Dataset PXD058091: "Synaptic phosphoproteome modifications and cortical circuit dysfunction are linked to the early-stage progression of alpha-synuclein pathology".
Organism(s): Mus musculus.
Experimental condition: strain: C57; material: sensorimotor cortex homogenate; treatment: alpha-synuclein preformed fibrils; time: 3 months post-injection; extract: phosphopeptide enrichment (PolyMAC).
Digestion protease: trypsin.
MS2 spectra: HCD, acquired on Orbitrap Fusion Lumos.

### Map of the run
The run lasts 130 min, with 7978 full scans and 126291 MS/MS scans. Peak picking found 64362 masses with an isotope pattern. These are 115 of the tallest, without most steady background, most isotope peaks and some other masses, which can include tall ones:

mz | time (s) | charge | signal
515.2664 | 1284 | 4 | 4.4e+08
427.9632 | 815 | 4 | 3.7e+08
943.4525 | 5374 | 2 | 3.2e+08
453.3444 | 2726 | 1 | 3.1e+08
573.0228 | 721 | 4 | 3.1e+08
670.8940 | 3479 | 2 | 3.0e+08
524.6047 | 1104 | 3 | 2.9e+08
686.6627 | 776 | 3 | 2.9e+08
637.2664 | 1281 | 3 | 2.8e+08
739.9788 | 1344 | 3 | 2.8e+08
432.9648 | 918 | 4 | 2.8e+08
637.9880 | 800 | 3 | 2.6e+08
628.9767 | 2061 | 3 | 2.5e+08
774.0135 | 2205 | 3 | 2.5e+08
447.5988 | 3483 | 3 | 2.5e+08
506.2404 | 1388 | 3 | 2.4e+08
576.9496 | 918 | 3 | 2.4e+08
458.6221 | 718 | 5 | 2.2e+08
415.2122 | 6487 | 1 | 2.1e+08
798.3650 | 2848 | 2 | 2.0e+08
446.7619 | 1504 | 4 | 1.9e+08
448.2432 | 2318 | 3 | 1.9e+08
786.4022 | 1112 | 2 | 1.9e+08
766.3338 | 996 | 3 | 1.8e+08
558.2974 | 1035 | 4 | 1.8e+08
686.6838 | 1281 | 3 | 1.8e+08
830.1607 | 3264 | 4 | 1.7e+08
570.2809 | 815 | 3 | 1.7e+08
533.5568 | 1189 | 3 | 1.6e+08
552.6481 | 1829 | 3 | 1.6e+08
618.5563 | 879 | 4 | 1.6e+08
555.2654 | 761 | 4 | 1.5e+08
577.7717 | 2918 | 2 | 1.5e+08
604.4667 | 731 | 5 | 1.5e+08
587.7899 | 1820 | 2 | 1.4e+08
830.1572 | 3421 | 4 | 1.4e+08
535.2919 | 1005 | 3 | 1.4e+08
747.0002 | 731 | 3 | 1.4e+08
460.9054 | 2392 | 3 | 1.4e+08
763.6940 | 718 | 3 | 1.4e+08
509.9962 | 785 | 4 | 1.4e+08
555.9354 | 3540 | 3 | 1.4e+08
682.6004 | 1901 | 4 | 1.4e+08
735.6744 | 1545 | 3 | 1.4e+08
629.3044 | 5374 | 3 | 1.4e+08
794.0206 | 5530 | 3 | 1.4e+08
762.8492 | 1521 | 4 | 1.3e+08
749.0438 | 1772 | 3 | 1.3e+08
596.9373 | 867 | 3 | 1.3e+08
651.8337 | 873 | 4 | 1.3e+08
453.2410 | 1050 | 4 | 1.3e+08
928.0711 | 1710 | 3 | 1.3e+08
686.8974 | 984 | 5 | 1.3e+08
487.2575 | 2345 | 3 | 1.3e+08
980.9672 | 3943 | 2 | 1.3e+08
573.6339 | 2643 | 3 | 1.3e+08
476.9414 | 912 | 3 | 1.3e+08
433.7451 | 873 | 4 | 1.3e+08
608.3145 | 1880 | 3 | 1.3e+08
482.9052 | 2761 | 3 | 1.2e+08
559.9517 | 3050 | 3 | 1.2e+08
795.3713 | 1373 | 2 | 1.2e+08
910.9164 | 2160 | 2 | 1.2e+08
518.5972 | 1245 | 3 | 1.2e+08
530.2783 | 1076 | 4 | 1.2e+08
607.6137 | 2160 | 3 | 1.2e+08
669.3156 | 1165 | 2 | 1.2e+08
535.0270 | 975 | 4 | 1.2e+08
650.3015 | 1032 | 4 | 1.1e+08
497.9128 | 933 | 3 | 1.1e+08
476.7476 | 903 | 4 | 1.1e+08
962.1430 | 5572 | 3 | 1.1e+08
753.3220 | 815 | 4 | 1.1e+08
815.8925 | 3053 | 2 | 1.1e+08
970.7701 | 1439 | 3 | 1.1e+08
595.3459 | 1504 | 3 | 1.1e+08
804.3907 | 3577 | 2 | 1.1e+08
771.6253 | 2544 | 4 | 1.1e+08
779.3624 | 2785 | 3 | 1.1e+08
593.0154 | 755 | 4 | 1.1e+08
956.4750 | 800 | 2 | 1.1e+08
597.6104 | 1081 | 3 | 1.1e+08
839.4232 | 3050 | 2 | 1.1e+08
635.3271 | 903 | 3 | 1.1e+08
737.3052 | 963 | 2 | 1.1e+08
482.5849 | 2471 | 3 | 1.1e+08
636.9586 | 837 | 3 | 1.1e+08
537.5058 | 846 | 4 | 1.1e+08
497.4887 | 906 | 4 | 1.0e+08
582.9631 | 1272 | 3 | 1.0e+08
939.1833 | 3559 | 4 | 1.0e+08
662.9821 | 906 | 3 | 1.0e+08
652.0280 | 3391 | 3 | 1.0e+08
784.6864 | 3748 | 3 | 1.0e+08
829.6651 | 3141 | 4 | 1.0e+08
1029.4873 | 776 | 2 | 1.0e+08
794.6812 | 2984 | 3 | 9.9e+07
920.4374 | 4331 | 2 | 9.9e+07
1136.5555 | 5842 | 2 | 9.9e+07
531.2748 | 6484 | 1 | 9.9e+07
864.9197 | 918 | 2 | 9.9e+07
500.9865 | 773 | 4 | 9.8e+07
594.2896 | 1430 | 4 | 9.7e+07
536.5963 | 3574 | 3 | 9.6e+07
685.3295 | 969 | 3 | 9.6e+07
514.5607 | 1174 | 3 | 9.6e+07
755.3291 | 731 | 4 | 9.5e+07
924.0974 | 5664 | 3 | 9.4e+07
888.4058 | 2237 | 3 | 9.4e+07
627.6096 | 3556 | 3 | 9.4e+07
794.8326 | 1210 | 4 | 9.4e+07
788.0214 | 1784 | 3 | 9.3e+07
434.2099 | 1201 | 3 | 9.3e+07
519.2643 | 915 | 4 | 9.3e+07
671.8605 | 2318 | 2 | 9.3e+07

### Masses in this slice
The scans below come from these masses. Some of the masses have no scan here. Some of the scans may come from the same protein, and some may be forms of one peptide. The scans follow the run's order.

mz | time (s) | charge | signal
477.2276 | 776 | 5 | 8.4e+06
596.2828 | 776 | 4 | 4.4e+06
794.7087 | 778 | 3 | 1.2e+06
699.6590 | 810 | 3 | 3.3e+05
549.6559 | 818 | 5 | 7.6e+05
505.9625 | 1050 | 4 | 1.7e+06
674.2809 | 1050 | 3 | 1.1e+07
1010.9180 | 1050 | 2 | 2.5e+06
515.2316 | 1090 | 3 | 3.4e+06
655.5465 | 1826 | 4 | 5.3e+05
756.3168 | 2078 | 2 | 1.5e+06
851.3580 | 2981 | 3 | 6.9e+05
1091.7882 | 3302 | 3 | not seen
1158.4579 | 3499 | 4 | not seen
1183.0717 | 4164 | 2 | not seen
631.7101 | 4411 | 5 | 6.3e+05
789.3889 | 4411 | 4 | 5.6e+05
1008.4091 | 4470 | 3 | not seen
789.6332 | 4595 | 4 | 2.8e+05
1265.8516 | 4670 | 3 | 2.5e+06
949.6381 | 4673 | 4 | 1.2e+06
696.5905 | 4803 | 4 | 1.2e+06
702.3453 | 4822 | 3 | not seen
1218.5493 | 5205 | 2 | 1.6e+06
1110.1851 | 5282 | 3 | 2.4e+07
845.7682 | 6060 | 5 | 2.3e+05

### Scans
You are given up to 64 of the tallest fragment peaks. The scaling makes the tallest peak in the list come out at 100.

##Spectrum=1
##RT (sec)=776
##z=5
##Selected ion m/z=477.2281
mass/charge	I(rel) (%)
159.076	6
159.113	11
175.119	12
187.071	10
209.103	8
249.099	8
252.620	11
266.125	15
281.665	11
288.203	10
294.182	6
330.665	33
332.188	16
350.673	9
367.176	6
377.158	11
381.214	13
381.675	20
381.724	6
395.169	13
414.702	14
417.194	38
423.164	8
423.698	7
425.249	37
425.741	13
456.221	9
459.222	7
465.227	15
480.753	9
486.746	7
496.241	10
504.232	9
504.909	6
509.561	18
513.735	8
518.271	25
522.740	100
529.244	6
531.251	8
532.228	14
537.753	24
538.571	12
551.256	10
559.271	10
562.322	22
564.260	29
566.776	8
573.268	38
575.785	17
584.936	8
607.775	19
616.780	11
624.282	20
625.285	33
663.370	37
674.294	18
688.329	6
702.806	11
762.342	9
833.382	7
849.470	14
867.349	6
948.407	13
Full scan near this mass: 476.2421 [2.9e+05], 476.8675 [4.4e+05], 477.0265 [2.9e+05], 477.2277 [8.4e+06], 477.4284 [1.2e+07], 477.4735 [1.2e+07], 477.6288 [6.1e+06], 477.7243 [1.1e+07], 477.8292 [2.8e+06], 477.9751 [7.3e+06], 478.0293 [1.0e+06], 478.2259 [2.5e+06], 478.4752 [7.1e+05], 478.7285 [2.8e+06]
Match: ERREEQTDTSDGESVTHHIR
Estimated confidence: secure, 99%
Fragment annotation: 159.076 int. GE-CO, 175.119 y1, 187.071 int. GE, 281.665 y4^2, 288.203 y2, 332.188 y5^2, 350.673 b5^2, 381.724 y6^2, 414.702 b6^2, 456.221 b7-H2O^2, 465.227 b7^2, 480.753 y8-H2O^2, 513.735 b8-H2O^2, 518.271 y9^2, 522.740 b8^2, 562.322 y4, 564.260 b9-H2O^2, 566.776 y10-H2O^2, 573.268 b9^2, 575.785 y10^2, 607.775 b10-H2O^2, 616.780 b10^2, 663.370 y5, 674.294 b11^2, 702.806 b12^2, 833.382 y15-NH3^2, 849.470 y7
Probable second peptide in the scan: HQEHKGEIDAHEDSFK/4 at m/z 477.47, with 266.125 b2, 294.182 y2, 381.214 y3, 395.169 b3, 496.241 y4, 532.228 b4, 625.285 y5, 762.342 y6, 948.407 y8

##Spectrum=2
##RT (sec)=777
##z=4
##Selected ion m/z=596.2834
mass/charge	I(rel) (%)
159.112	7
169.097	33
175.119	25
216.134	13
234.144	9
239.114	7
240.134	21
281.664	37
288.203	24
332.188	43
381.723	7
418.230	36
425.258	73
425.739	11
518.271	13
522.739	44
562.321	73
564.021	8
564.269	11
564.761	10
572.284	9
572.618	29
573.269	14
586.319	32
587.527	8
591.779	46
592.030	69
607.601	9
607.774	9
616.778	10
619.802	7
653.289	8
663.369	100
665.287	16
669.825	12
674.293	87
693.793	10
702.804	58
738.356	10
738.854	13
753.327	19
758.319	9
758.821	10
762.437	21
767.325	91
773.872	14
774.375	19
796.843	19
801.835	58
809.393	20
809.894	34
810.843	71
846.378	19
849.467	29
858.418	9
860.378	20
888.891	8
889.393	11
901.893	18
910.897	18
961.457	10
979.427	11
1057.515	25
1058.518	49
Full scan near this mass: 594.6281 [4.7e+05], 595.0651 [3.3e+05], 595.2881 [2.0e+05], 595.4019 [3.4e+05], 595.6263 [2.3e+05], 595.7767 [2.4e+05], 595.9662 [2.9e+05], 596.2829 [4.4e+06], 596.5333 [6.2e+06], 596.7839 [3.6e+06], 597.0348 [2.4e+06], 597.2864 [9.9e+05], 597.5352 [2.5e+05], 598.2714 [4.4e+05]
Same neutral mass as scan 1, at another charge and at about the same time. Recurring here: that scan's y2, y4, y4^2, y5, y5^2, y6^2, y7 and y9^2.
Match: ERREEQTDTSDGESVTHHIR
Estimated confidence: secure, 99%
Fragment annotation: 175.119 y1, 239.114 int. TH, 281.664 y4^2, 288.203 y2, 332.188 y5^2, 381.723 y6^2, 425.258 y3, 518.271 y9^2, 522.739 b8^2, 562.321 y4, 564.021 y19^4, 564.269 y19^4 iso1, 573.269 b9^2, 591.779 precursor-H2O^4, 592.030 precursor-NH3^4, 607.601 b16^3, 607.774 b10-H2O^2, 616.778 b10^2, 653.289 b17^3, 663.369 y5, 665.287 b11-H2O^2, 669.825 y12^2, 674.293 b11^2, 693.793 b12-H2O^2, 702.804 b12^2, 758.319 b13-H2O^2, 758.821 b13-H2O^2 iso1, 762.437 y6, 767.325 b13^2, 801.835 b14-H2O^2, 810.843 b14^2, 849.467 y7, 860.378 b15^2, 901.893 b16-H2O^2, 910.897 b16^2, 979.427 b17^2

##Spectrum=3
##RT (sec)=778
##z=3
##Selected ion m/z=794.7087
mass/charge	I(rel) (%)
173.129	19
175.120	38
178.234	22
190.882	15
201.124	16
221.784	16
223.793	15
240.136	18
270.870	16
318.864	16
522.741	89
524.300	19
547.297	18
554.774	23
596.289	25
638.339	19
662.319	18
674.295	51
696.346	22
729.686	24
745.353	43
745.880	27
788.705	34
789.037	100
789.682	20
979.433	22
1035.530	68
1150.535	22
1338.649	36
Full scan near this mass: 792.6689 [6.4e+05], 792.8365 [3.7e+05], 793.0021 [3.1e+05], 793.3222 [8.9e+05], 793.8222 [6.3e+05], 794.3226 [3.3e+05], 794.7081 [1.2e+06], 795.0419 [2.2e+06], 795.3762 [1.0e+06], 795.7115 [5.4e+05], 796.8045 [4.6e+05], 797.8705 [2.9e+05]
The same neutral mass as scan 1, at another charge and at about the same time. Recurring here: scan 1's b8^2, b11^2 and y1.
Match: ERREEQTDTSDGESVTHHIR
Estimated confidence: uncertain, 60%
Also possible: none of these, uncertain, 40%
Fragment annotation: 173.129 int. VT-CO, 175.120 y1, 201.124 int. VT, 522.741 b8^2, 674.295 b11^2, 788.705 precursor-H2O^3, 789.037 precursor-NH3^3, 979.433 b17^2, 1035.530 y9, 1338.649 y12

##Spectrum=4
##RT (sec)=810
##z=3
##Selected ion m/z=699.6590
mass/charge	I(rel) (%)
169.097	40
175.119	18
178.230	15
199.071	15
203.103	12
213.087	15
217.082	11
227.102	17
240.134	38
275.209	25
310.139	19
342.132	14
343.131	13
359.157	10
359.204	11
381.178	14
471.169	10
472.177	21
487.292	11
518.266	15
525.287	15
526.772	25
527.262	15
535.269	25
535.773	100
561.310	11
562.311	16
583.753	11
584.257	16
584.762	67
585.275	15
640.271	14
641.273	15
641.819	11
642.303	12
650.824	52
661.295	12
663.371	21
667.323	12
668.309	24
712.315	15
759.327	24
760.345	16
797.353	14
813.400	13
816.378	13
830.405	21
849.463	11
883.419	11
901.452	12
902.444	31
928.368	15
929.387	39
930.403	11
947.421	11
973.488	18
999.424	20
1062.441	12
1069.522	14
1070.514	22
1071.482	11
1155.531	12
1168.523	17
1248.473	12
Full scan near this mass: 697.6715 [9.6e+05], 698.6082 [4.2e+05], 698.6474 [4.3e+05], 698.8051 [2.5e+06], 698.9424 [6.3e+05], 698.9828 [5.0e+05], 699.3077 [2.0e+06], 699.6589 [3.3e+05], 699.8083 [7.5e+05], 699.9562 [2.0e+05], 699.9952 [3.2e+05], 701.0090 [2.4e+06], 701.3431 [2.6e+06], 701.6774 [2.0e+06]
Against scan 1, this peptide measures about 285.15 Da lighter. The peaks in common include scan 1's y1, y4, y5, y7 and y9^2.
Match: REEQTDTSDGESVTHHIR
Estimated confidence: probable, 90%
Fragment annotation: 175.119 y1, 518.266 y9^2, 562.311 y4, 663.371 y5, 759.327 b6, 849.463 y7, 929.387 b8-H2O, 947.421 b8, 1062.441 b9, 1248.473 b11

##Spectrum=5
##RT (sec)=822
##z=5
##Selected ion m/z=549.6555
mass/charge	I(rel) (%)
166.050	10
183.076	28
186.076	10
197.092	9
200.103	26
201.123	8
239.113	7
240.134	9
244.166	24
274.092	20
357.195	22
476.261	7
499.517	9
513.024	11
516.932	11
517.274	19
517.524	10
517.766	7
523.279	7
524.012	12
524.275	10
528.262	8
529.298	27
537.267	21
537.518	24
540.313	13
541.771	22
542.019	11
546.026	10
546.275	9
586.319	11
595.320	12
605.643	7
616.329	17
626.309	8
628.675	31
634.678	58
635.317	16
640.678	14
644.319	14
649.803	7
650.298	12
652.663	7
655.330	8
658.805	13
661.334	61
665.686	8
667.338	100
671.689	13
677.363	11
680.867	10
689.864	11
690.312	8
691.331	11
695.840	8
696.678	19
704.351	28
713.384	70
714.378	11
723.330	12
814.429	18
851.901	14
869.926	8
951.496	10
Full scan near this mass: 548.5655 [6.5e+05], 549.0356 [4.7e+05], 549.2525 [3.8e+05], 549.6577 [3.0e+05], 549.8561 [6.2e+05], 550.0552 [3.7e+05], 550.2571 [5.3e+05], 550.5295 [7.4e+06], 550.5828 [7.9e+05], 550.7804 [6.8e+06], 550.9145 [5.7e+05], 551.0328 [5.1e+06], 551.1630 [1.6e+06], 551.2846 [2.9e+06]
Match: unassigned

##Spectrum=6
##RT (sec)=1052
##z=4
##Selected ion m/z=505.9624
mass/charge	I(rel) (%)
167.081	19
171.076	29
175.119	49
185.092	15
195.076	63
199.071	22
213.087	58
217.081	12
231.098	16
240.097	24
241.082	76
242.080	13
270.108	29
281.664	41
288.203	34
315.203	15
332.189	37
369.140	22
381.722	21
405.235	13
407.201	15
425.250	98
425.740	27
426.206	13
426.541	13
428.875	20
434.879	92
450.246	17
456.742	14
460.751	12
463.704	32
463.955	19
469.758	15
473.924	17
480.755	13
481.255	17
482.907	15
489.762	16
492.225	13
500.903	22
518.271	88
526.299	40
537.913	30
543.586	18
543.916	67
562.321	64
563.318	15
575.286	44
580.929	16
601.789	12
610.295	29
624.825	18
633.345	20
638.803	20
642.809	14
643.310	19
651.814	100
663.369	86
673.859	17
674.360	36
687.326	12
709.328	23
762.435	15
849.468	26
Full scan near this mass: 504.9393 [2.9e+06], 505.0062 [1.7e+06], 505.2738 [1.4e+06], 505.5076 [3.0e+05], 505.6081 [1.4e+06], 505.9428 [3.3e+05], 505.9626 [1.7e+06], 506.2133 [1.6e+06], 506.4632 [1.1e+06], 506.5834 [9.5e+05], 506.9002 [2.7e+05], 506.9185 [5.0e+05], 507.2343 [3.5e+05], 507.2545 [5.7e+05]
Against scan 4, this peptide measures about 76.13 Da lighter. Recurring here: scan 4's y1, y4, y5, y7 and y9^2.
Match: EEQTDTS[Phospho]DGESVTHHIR
Estimated confidence: probable, 85%
Also possible: EEQTDT[Phospho]SDGESVTHHIR, outside chance, 10%
The site of the modification is ambiguous.
Fragment annotation (best match): 175.119 y1, 231.098 a2, 241.082 b2-H2O, 281.664 y4^2, 288.203 y2, 332.189 y5^2, 369.140 b3-H2O, 381.722 y6^2, 480.755 y8-H2O^2, 489.762 y8^2, 518.271 y9^2, 562.321 y4, 610.295 y11-H3PO4^2, 663.369 y5, 762.435 y6, 849.468 y7

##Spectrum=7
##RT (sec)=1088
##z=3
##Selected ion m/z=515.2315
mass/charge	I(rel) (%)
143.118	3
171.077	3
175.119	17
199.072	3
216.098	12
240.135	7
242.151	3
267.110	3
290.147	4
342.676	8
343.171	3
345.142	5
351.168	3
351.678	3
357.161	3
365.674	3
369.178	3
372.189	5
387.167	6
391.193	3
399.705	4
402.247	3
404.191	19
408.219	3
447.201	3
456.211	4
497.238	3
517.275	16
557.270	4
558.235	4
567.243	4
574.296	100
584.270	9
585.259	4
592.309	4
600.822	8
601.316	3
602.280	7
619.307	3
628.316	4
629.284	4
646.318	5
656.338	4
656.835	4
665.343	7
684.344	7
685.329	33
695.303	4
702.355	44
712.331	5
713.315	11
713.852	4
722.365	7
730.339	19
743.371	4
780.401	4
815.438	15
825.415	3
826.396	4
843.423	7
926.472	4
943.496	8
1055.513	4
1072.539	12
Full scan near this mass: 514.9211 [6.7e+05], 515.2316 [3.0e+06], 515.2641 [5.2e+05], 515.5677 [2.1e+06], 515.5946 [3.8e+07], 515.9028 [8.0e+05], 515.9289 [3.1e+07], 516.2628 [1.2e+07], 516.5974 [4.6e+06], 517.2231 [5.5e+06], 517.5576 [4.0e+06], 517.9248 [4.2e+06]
Match: unknown
Part of the spectrum fits: TNEKEQLQGLNDR/3 at m/z 515.59, with 175.119 y1, 216.098 b2, 290.147 y2, 345.142 b3, 404.191 y3, 517.275 y4, 574.296 y5, 602.280 b5, 702.355 y6, 730.339 b6, 815.438 y7, 843.423 b7, 943.496 y8, 1072.539 y9

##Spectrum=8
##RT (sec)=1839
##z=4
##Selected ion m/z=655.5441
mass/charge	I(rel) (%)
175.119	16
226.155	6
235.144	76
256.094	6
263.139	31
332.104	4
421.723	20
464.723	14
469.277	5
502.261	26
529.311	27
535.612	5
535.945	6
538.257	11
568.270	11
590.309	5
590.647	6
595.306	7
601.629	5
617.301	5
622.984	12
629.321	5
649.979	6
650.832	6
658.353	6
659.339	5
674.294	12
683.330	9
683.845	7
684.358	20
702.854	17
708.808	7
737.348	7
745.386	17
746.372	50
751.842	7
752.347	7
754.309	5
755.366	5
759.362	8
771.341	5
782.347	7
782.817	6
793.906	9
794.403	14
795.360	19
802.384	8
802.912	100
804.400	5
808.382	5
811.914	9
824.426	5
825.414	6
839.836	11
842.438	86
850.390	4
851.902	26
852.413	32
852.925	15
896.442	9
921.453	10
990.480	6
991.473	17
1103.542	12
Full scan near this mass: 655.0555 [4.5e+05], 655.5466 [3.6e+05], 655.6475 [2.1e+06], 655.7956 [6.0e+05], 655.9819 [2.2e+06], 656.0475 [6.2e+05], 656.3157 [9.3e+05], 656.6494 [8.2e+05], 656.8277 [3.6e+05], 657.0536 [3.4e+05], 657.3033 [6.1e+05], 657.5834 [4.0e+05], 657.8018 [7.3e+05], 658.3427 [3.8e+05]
Match: DSAQKDDMIVEDC[Carbamidomethyl]GNVPSEPKER
Estimated confidence: uncertain, 40%
Also possible: none of these, uncertain, 60%
Fragment annotation: 175.119 y1, 256.094 b3-H2O, 332.104 int. C[Carbamidomethyl]GN, 421.723 y7^2, 529.311 y4, 658.353 y5, 674.294 b12^2, 745.386 y6, 754.309 b13^2, 782.817 b14^2, 808.382 y14^2, 824.426 y7-H2O, 825.414 y7-NH3, 839.836 b15^2, 842.438 y7

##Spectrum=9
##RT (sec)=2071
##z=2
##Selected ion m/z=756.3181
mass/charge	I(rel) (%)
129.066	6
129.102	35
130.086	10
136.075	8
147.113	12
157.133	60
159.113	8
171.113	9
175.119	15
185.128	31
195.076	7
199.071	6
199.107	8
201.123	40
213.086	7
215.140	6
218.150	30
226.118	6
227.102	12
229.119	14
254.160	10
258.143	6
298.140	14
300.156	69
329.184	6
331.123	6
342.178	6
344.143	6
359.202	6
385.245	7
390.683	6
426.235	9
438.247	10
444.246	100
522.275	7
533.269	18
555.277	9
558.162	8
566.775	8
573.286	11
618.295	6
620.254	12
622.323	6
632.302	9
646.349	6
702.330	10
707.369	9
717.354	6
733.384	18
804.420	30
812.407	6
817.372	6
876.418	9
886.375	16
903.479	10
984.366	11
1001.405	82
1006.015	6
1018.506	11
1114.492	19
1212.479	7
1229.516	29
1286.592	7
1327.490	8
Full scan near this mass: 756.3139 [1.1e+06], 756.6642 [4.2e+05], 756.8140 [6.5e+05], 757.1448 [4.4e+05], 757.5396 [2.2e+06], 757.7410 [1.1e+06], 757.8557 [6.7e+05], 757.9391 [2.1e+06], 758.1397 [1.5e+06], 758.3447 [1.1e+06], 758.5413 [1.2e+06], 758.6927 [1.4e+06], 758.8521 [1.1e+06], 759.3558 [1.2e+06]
Match: ALDIDS[Phospho]DEEPEAK
Estimated confidence: probable, 90%
Fragment annotation: 129.102 y1-H2O, 130.086 y1-NH3, 147.113 y1, 157.133 a2, 185.128 b2, 199.107 int. EP-CO, 201.123 y2-NH3, 218.150 y2, 227.102 int. EP, 229.119 int. LD, 298.140 int. PEA, 300.156 b3, 329.184 y3-H2O, 344.143 int. DID, 426.235 y4-H2O, 444.246 y4, 555.277 y5-H2O, 573.286 y5, 702.330 y6, 886.375 y8-H3PO4, 984.366 y8, 1001.405 y9-H3PO4, 1114.492 y10-H3PO4, 1212.479 y10, 1229.516 y11-H3PO4, 1327.490 y11

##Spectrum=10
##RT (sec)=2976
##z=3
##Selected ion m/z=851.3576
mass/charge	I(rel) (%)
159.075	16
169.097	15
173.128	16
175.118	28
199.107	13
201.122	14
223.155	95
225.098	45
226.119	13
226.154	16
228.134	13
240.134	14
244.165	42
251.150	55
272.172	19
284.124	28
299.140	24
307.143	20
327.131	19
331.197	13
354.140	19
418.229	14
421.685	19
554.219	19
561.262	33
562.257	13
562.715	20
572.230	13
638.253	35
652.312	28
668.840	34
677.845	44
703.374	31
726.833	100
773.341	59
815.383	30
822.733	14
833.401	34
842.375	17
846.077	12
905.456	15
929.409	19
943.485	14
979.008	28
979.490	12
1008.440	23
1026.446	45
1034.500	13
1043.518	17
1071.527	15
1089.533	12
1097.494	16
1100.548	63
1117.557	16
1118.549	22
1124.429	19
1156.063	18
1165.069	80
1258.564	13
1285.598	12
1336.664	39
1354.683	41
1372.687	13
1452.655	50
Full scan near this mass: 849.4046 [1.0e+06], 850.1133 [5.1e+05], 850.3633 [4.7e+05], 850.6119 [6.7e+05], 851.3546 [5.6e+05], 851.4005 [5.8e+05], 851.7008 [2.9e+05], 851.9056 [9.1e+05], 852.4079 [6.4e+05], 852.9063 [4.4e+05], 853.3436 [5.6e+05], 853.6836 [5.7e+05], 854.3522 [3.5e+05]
Match: SAEPADLMGSPTAEAPSS[Phospho]PDGEEAR
Estimated confidence: probable, 90%
Fragment annotation: 159.075 b2, 175.118 y1, 421.685 y8-H3PO4^2, 561.262 y5, 562.715 y10^2, 773.341 y7, 1026.446 y10-H3PO4, 1124.429 y10

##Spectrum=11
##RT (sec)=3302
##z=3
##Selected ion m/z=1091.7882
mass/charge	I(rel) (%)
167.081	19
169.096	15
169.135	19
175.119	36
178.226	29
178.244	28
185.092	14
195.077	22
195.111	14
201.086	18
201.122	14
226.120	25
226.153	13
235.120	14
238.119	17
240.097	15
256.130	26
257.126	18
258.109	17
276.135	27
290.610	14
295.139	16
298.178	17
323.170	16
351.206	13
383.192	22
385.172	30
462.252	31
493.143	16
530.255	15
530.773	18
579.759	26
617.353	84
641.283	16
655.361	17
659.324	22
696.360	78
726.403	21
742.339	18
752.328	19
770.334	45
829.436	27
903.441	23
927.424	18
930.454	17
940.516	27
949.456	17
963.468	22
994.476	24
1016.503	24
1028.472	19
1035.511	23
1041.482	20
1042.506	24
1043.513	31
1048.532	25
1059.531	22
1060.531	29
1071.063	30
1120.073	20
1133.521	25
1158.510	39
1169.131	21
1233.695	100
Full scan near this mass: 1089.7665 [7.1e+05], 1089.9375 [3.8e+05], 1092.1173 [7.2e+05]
Match: AEPAS[Phospho]PDS[Phospho]PKGSS[Phospho]ETETEPPVTLASGPAPAR
Estimated confidence: outside chance, 15%
Also possible: AEPAS[Phospho]PDS[Phospho]PKGS[Phospho]SETETEPPVTLASGPAPAR, outside chance, 10%; AEPAS[Phospho]PDS[Phospho]PKGSSET[Phospho]ETEPPVTLASGPAPAR, outside chance, 10%; AEPAS[Phospho]PDS[Phospho]PKGSSETET[Phospho]EPPVTLASGPAPAR, outside chance, 5%; none of these, uncertain, 60%
The site of the modification is ambiguous.
Fragment annotation (best match): 175.119 y1, 201.086 b2, 226.120 int. GPA, 298.178 int. PVT, 323.170 int. GPAP, 462.252 y10-NH3^2, 617.353 y13^2, 655.361 y7, 726.403 y8, 903.441 y18-NH3^2, 940.516 y10, 1233.695 y13

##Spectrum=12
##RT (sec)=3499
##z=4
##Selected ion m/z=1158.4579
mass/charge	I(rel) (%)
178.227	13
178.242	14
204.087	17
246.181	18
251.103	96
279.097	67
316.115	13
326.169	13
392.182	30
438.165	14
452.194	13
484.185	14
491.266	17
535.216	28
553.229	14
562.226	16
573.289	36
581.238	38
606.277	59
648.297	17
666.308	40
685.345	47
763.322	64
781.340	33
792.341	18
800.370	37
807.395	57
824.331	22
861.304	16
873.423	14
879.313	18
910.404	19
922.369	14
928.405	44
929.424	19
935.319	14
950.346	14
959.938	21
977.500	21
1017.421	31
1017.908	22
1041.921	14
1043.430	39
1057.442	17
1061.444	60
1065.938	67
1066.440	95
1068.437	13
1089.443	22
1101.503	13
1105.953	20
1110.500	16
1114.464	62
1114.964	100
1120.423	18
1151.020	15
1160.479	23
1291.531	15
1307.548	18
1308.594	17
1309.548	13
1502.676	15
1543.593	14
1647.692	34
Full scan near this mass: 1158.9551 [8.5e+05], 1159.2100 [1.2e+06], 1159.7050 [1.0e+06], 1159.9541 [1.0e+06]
Match: DYLC[Carbamidomethyl]DGQEDC[Carbamidomethyl]RDGSDELGC[Carbamidomethyl]ASPPPC[Carbamidomethyl]EPNEFAC[Carbamidomethyl]EN[Deamidated]GHC[Carbamidomethyl]ALK
Estimated confidence: probable, 90%
Fragment annotation: 251.103 a2, 279.097 b2, 392.182 b3, 452.194 int. PPPC[Carbamidomethyl], 484.185 int. PPC[Carbamidomethyl]E, 491.266 y4, 581.238 int. PPPC[Carbamidomethyl]E, 685.345 y6, 800.370 y7, 929.424 y8, 1017.421 y17^2, 1057.442 y18-NH3^2, 1065.938 y18^2, 1066.440 y18^2 iso1, 1089.443 y9, 1105.953 y19-NH3^2, 1114.464 y19^2, 1114.964 y19^2 iso1, 1160.479 y10, 1307.548 y11, 1647.692 y14

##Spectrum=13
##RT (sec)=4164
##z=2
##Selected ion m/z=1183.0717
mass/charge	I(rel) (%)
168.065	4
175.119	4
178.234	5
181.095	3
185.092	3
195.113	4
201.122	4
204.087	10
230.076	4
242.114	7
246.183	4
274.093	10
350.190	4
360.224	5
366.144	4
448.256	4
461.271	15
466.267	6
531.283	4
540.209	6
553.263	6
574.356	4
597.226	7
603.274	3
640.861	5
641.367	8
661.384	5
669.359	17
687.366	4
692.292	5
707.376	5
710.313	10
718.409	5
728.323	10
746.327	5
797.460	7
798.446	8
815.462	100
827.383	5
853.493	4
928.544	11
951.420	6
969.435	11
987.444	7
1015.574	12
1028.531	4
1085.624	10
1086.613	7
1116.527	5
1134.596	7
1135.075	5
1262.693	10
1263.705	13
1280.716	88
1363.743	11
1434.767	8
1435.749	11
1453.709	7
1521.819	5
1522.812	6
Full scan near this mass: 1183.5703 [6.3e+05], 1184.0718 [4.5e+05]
Match: GDGGSTTGLSAT[Phospho]PPASLPGSLTNVK
Estimated confidence: favoured, 70%
Also possible: GDGGSTTGLS[Phospho]ATPPASLPGSLTNVK, outside chance, 25%
The site of the modification is ambiguous.
Fragment annotation (best match): 195.113 int. PP, 201.122 int. LS, 230.076 b3, 242.114 int. PGS, 246.183 y2, 360.224 y3, 461.271 y4, 466.267 int. PPASL, 574.356 y5, 640.861 y13^2, 641.367 y13^2 iso1, 661.384 y6, 718.409 y7, 728.323 b9-H2O, 746.327 b9, 815.462 y8, 928.544 y9, 987.444 b12-H3PO4, 1015.574 y10, 1086.613 y11, 1262.693 y13-H2O, 1263.705 y13-NH3, 1280.716 y13, 1363.743 y14-H3PO4, 1521.819 y16-H3PO4, 1522.812 y16-H3PO4 iso1

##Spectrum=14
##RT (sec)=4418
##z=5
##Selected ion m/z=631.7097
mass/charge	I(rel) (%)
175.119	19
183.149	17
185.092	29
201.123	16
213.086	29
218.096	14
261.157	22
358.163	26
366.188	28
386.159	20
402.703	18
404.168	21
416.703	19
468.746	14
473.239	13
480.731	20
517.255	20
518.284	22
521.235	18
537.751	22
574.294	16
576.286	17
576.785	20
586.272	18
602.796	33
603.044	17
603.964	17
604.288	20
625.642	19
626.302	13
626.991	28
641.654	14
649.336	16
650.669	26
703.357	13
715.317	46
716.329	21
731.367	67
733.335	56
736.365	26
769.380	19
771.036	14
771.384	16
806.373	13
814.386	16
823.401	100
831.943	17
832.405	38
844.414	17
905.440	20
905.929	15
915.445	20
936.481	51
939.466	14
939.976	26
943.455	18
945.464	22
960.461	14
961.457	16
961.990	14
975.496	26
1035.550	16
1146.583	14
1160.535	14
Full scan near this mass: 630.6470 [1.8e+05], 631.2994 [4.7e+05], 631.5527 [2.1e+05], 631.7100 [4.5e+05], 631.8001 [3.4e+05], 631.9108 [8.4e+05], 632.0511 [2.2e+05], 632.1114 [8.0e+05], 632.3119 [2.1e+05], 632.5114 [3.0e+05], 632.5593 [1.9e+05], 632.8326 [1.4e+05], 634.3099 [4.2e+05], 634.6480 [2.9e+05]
Match: EHHLSEVQNMASEEKLEQVLSSMKENK
Estimated confidence: secure, 99%
Fragment annotation: 201.123 int. LS, 261.157 y2, 358.163 b6-H2O^2, 386.159 b3-H2O, 404.168 b3, 416.703 b7^2, 468.746 y8^2, 480.731 b8^2, 517.255 b4, 518.284 y4, 537.751 b9^2, 576.286 a5, 586.272 b5-H2O, 604.288 b5, 626.991 y16^3, 649.336 y5, 650.669 y17^3, 715.317 b6-H2O, 733.335 b6, 736.365 y6, 806.373 y7-NH3, 814.386 b7-H2O, 823.401 y7, 831.943 y14^2, 832.405 b7, 936.481 y8, 939.976 y16^2, 960.461 b8, 961.457 b8 iso1, 975.496 y17^2, 1035.550 y9, 1146.583 y10-NH3

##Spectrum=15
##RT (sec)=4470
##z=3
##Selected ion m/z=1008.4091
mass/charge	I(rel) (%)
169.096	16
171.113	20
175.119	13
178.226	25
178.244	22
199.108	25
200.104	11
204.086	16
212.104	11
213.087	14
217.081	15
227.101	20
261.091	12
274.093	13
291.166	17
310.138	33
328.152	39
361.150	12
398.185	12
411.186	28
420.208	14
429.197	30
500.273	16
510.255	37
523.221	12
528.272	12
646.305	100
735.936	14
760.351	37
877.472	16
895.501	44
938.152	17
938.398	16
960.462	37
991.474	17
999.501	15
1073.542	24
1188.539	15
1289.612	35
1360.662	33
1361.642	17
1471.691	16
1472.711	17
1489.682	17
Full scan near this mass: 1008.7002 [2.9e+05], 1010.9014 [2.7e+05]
Match: unknown

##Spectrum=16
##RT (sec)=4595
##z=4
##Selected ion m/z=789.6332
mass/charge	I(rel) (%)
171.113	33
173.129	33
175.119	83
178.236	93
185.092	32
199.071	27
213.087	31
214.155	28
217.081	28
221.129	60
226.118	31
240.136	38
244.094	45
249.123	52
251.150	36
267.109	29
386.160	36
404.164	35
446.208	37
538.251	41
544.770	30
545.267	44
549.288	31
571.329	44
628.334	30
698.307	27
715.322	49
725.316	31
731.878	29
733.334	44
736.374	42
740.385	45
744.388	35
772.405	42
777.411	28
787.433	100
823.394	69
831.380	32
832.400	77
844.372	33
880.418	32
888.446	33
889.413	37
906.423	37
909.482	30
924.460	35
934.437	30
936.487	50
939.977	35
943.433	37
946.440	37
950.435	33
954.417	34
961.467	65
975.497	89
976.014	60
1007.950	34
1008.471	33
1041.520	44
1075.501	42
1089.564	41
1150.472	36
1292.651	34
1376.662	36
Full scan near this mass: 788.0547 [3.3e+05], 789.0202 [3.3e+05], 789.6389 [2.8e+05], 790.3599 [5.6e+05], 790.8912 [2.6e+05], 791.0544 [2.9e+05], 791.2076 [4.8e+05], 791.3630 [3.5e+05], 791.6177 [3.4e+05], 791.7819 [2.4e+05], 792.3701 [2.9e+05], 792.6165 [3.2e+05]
Compared with scan 14, this peptide measures about 0.99 Da heavier. Shared peaks include that scan's b3, b6, b7, y6, y7, y8, y16^2 and y17^2. Shifted by that mass, divided by the ion's charge: scan 14's b9^2 to 538.251.
Match: EHHLSEVQN[Deamidated]MASEEKLEQVLSSMKENK
Estimated confidence: uncertain, 60%
Also possible: EHHLSEVQ[Deamidated]NMASEEKLEQVLSSMKENK, outside chance, 15%; EHHLSEVQNMASEEKLEQVLSSMKENK as its M+1 isotope, outside chance, 15%
Fragment annotation (best match): 267.109 b2, 386.160 b3-H2O, 404.164 b3, 538.251 b9^2, 715.322 b6-H2O, 733.334 b6, 736.374 y6, 823.394 y7, 832.400 b7, 880.418 y23^3, 936.487 y8, 939.977 y16^2, 943.433 b8-NH3, 975.497 y17^2, 1075.501 b9, 1292.651 y11, 1376.662 y24^2

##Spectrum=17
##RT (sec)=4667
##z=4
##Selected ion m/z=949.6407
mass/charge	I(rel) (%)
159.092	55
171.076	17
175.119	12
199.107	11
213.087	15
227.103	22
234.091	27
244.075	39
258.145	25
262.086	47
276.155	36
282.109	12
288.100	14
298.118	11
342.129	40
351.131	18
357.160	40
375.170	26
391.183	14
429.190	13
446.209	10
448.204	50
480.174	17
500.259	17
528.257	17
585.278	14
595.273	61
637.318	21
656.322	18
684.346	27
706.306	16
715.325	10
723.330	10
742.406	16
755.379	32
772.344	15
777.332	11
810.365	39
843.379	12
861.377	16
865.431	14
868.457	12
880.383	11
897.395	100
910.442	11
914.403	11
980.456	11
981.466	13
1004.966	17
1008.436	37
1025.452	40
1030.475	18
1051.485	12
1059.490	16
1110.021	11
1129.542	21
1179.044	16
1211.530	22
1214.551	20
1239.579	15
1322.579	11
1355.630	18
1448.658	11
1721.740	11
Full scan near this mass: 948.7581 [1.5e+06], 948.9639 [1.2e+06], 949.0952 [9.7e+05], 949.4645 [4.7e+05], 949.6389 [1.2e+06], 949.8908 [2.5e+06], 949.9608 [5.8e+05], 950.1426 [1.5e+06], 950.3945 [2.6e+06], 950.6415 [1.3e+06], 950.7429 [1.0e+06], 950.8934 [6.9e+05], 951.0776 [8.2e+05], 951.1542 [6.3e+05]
Match: C[Carbamidomethyl]TIAGVAYGHVPEPEDYGC[Carbamidomethyl]S[Phospho]PDEWQSSQFGDEK
Estimated confidence: probable, 90%
Fragment annotation: 159.092 immonium W, 199.107 int. PE-CO, 213.087 int. PD, 227.103 int. PE, 234.091 a2, 244.075 b2-H2O, 258.145 y2-H2O, 262.086 b2, 276.155 y2, 342.129 int. PED, 357.160 b3-H2O, 375.170 b3, 391.183 y3, 429.190 int. AYGH, 446.209 b4, 448.204 y4, 595.273 y5, 706.306 y6-NH3, 723.330 y6, 810.365 y7, 897.395 y8, 1008.436 y9-NH3, 1025.452 y9, 1030.475 b10, 1129.542 b11, 1211.530 y10, 1355.630 b13

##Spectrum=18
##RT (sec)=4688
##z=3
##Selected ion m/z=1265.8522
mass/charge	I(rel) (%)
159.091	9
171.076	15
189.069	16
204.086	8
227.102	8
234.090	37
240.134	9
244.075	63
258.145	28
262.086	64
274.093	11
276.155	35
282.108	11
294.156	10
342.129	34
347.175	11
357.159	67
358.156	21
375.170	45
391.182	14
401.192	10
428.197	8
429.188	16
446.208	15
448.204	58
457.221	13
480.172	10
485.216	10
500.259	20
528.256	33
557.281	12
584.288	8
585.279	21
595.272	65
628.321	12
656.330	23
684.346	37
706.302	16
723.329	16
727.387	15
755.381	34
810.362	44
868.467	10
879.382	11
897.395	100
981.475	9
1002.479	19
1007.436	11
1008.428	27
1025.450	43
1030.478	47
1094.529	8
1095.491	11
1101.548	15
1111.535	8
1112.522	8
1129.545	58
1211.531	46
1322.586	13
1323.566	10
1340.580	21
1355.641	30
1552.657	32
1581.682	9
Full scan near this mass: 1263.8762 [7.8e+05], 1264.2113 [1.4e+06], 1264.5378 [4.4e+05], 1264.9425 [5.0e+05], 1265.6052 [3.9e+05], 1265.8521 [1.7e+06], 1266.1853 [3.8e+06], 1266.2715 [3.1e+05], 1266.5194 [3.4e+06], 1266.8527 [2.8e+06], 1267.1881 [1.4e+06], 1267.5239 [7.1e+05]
Same neutral mass as scan 17, in a different charge state and at about the same time. The peaks in common include that scan's y3, y4, y5, y6, y7, y8, y9 and y10.
Match: C[Carbamidomethyl]TIAGVAYGHVPEPEDYGC[Carbamidomethyl]S[Phospho]PDEWQSSQFGDEK
Estimated confidence: secure, 99%
Fragment annotation: 159.091 immonium W, 227.102 int. PE, 234.090 a2, 244.075 b2-H2O, 258.145 y2-H2O, 262.086 b2, 276.155 y2, 294.156 int. GHV, 342.129 int. PED, 347.175 a3, 357.159 b3-H2O, 375.170 b3, 391.182 y3, 428.197 b4-H2O, 429.188 int. AYGH, 446.208 b4, 448.204 y4, 457.221 int. YGHV, 485.216 b5-H2O, 584.288 b6-H2O, 595.272 y5, 706.302 y6-NH3, 723.329 y6, 810.362 y7, 879.382 y8-H2O, 897.395 y8, 1002.479 a10, 1007.436 y9-H2O, 1008.428 y9-NH3, 1025.450 y9, 1030.478 b10, 1101.548 a11, 1111.535 b11-H2O, 1129.545 b11, 1211.531 y10, 1340.580 y11, 1355.641 b13, 1552.657 y13

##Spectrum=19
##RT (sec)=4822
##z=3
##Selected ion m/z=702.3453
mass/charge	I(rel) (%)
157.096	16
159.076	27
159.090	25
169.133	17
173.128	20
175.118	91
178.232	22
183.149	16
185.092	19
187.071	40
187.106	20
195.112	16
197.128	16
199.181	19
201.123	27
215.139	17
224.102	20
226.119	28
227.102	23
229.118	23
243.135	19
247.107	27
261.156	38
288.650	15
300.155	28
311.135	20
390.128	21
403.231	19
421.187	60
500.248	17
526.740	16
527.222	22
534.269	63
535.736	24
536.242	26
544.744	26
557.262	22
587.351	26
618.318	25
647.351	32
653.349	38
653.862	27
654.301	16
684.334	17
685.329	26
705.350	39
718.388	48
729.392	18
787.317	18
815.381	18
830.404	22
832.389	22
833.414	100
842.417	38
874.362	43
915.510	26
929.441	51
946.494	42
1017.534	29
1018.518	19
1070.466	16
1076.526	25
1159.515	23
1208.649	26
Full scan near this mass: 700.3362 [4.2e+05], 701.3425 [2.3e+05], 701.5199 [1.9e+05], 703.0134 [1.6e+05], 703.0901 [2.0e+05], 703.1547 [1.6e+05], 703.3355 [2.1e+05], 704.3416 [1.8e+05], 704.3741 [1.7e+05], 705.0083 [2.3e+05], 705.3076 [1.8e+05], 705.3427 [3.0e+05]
Match: DANDKNESLTALDALIC[Carbamidomethyl]NK
Estimated confidence: secure, 99%
Fragment annotation: 159.076 a2, 187.071 b2, 261.156 y2, 300.155 int. ALD, 421.187 y3, 534.269 y4, 535.736 b10-H2O^2, 536.242 b10-H2O^2 iso1, 544.744 b10^2, 647.351 y5, 718.388 y6, 787.317 b7, 833.414 y7, 946.494 y8, 1017.534 y9, 1070.466 b10-H2O, 1159.515 b11

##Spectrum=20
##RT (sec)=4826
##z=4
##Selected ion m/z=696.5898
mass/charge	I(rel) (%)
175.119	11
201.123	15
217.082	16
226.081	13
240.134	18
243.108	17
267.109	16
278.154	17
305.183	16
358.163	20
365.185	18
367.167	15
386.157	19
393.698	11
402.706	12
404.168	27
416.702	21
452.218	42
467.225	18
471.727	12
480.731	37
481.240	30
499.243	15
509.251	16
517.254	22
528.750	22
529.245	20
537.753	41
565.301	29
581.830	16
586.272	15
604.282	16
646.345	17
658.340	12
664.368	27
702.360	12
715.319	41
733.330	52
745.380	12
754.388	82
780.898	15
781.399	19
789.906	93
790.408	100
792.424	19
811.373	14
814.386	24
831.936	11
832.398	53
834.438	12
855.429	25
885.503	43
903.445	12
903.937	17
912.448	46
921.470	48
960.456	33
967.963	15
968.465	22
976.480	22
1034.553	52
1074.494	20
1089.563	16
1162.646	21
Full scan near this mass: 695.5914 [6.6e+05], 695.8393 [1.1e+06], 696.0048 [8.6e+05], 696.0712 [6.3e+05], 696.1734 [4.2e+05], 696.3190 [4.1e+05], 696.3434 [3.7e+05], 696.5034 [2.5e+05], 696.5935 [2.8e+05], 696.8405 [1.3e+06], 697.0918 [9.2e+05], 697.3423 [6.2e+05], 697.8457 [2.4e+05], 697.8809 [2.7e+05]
Against scan 14, the neutral mass is about 371.18 Da lighter. The peaks in common include scan 14's b4, b5, b6, b7, b7^2, b8, b8^2 and b9^2. Moved by the same mass: that scan's y5 to 278.154 (y2 here), y6 to 365.185 (y3 here), y7 to 452.218 (y4 here), y8 to 565.301 (y5 here), y9 to 664.368 (y6 here).
Match: EHHLSEVQNMASEEKLEQVLSSMK
Estimated confidence: secure, 98%
Fragment annotation: 201.123 int. LS, 217.082 int. SE, 243.108 int. QN, 267.109 b2, 278.154 y2, 358.163 b6-H2O^2, 365.185 y3, 367.167 b6^2, 386.157 b3-H2O, 404.168 b3, 416.702 b7^2, 452.218 y4, 467.225 int. HLSE, 471.727 b8-H2O^2, 480.731 b8^2, 499.243 b4-H2O, 517.254 b4, 528.750 b9-H2O^2, 529.245 b9-NH3^2, 537.753 b9^2, 565.301 y5, 581.830 y10^2, 586.272 b5-H2O, 604.282 b5, 646.345 y11^2, 664.368 y6, 702.360 y12-NH3^2, 715.319 b6-H2O, 733.330 b6, 745.380 y13-H2O^2, 754.388 y13^2, 780.898 y14-H2O^2, 781.399 y14-NH3^2, 789.906 y14^2, 790.408 y14^2 iso1, 792.424 y7, 814.386 b7-H2O, 832.398 b7, 855.429 y15^2, 903.937 y16-NH3^2, 912.448 y16^2, 921.470 y8, 960.456 b8, 967.963 y17-NH3^2, 968.465 y17-NH3^2 iso1, 976.480 y17^2, 1034.553 y9, 1074.494 b9, 1162.646 y10

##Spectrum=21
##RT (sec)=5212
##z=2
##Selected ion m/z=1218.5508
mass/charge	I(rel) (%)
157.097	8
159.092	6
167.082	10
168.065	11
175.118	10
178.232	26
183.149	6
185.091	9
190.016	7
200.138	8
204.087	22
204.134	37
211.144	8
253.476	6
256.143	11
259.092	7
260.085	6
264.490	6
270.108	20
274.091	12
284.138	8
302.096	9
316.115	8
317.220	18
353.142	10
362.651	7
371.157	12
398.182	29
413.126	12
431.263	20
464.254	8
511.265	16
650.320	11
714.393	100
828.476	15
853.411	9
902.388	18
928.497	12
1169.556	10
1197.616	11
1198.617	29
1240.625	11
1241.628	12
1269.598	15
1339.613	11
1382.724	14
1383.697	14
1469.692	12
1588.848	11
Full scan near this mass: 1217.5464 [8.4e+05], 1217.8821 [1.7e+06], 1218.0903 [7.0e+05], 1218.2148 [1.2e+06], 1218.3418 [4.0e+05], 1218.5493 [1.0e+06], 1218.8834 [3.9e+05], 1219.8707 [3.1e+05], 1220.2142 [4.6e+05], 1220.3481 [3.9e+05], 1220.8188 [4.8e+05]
Match: no confident match

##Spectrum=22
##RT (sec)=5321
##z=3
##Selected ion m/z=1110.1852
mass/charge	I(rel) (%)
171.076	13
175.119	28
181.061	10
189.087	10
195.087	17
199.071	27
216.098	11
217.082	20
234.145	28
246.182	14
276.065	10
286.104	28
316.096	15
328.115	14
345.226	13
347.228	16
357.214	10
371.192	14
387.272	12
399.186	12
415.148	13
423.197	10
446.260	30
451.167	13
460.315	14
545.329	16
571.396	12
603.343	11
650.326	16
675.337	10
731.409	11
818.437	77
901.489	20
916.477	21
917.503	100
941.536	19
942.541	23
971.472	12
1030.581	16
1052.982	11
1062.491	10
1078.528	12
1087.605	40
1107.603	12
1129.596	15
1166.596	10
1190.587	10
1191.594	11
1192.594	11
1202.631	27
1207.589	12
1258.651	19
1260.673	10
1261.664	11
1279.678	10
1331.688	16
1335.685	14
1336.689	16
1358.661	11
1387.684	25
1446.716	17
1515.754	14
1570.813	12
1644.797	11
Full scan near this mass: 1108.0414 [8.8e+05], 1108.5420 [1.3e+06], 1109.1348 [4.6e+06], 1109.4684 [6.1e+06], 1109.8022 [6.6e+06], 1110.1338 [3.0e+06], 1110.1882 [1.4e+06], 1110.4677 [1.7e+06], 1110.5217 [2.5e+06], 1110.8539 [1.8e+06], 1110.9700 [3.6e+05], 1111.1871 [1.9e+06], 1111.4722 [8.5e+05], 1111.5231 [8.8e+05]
Match: SESLQQNLLHGYAFS[Phospho]QDENGIVSQSEVIR
Estimated confidence: uncertain, 60%
Also possible: SES[Phospho]LQQNLLHGYAFSQDENGIVSQSEVIR, outside chance, 20%; SESLQQNLLHGY[Phospho]AFSQDENGIVSQSEVIR, outside chance, 5%; none of these, outside chance, 15%
The site of the modification is ambiguous.
Fragment annotation (best match): 175.119 y1, 189.087 a2, 199.071 b2-H2O, 217.082 b2, 286.104 b3-H2O, 357.214 int. GIVS, 387.272 y3, 399.186 b4-H2O, 603.343 y5, 731.409 y6, 818.437 y7, 917.503 y8, 1030.581 y9, 1052.982 y18-NH3^2, 1087.605 y10, 1190.587 b11-NH3, 1191.594 b11-NH3 iso1, 1192.594 b11-NH3 iso2, 1207.589 b11

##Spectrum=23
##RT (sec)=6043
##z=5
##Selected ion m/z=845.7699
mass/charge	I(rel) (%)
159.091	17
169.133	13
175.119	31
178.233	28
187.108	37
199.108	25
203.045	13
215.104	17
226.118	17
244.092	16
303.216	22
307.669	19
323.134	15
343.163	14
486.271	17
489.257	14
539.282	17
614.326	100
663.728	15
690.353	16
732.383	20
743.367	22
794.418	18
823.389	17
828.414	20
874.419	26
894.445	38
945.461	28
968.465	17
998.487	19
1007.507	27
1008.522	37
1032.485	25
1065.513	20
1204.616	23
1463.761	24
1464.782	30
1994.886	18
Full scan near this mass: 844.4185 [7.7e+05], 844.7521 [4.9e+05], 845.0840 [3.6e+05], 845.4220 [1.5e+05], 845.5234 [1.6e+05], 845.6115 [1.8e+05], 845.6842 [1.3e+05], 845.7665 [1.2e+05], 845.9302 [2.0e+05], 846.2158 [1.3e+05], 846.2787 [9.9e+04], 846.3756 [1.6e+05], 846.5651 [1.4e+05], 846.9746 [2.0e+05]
Match: DVAGAS[Phospho]WGNVSGEEEEEEDGPAVLVEQLTDSAMEPTGPSR
Estimated confidence: outside chance, 25%
Also possible: DVAGASWGNVS[Phospho]GEEEEEEDGPAVLVEQLTDSAMEPTGPSR, outside chance, 15%; DVAGASWGNVSGEEEEEEDGPAVLVEQLT[Phospho]DSAMEPTGPSR, outside chance, 15%; none of these, uncertain, 45%
The site of the modification is ambiguous.
Fragment annotation (best match): 159.091 immonium W, 175.119 y1, 187.108 a2, 215.104 b2, 226.118 int. GPA, 307.669 y6^2, 343.163 b4, 614.326 y6, 743.367 y7, 874.419 y8, 945.461 y9, 1032.485 y10

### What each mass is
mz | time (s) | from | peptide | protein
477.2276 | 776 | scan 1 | ERREEQTDTSDGESVTHHIR | Gnl1
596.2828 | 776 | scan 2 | ERREEQTDTSDGESVTHHIR | Gnl1
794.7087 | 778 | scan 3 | ERREEQTDTSDGESVTHHIR (uncertain) | Gnl1, if the peptide is right
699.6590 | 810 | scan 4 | REEQTDTSDGESVTHHIR | Gnl1
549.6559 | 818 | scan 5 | unknown | -
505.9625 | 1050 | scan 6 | EEQTDTS[Phospho]DGESVTHHIR (site uncertain) | Gnl1
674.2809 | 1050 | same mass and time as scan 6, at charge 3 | EEQTDTS[Phospho]DGESVTHHIR (site uncertain) | Gnl1
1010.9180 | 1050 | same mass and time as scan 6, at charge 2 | EEQTDTS[Phospho]DGESVTHHIR (site uncertain) | Gnl1
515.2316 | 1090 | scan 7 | unknown | -
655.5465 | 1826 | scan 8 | DSAQKDDMIVEDC[Carbamidomethyl]GNVPSEPKER (only a guess) | -
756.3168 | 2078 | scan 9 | ALDIDS[Phospho]DEEPEAK | Arhgef26
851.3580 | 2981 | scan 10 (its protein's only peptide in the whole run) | SAEPADLMGSPTAEAPSS[Phospho]PDGEEAR | Agap1 (rests on one peptide)
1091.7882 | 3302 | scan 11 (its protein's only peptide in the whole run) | AEPAS[Phospho]PDS[Phospho]PKGSS[Phospho]ETETEPPVTLASGPAPAR (only a guess) | Esrra, if the peptide is right (rests on one peptide)
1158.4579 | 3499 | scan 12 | DYLC[Carbamidomethyl]DGQEDC[Carbamidomethyl]RDGSDELGC[Carbamidomethyl]ASPPPC[Carbamidomethyl]EPNEFAC[Carbamidomethyl]EN[Deamidated]GHC[Carbamidomethyl]ALK | Hspg2
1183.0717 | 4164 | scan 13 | GDGGSTTGLSAT[Phospho]PPASLPGSLTNVK (site uncertain) | Braf
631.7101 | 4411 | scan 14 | EHHLSEVQNMASEEKLEQVLSSMKENK | Idh3b
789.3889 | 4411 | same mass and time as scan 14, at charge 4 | EHHLSEVQNMASEEKLEQVLSSMKENK | Idh3b
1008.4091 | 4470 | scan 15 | unknown | -
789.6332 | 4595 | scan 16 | EHHLSEVQN[Deamidated]MASEEKLEQVLSSMKENK (modification uncertain) | Idh3b
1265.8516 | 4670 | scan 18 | C[Carbamidomethyl]TIAGVAYGHVPEPEDYGC[Carbamidomethyl]S[Phospho]PDEWQSSQFGDEK | Atp8a1
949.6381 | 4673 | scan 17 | C[Carbamidomethyl]TIAGVAYGHVPEPEDYGC[Carbamidomethyl]S[Phospho]PDEWQSSQFGDEK | Atp8a1
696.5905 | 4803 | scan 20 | EHHLSEVQNMASEEKLEQVLSSMK | Idh3b
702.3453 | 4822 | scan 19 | DANDKNESLTALDALIC[Carbamidomethyl]NK | Plxnc1
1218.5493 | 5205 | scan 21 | unknown | -
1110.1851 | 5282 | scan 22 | SESLQQNLLHGYAFS[Phospho]QDENGIVSQSEVIR (site uncertain) | Atp8a1
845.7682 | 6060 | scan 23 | DVAGAS[Phospho]WGNVSGEEEEEEDGPAVLVEQLTDSAMEPTGPSR (only a guess) | Gnl1, if the peptide is right

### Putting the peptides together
- Scans 1, 2, 4 and 6: 3 peptides of Guanine nucleotide-binding protein-like 1 (Gnl1, P36916). These scans cover residues 42-61 of its 607 residues. Scans 3 and 23 may belong here too.
- Scans 14, 16 and 20: 2 peptides of Isocitrate dehydrogenase [NAD] subunit, mitochondrial (Idh3b, Q91VA7). These scans cover residues 81-107 of its 384 residues.
- Scans 17, 18 and 22: 2 peptides of Phospholipid-transporting ATPase IA (Atp8a1, P70704). These scans cover residues 424-456 and 1124-1152 of its 1164 residues.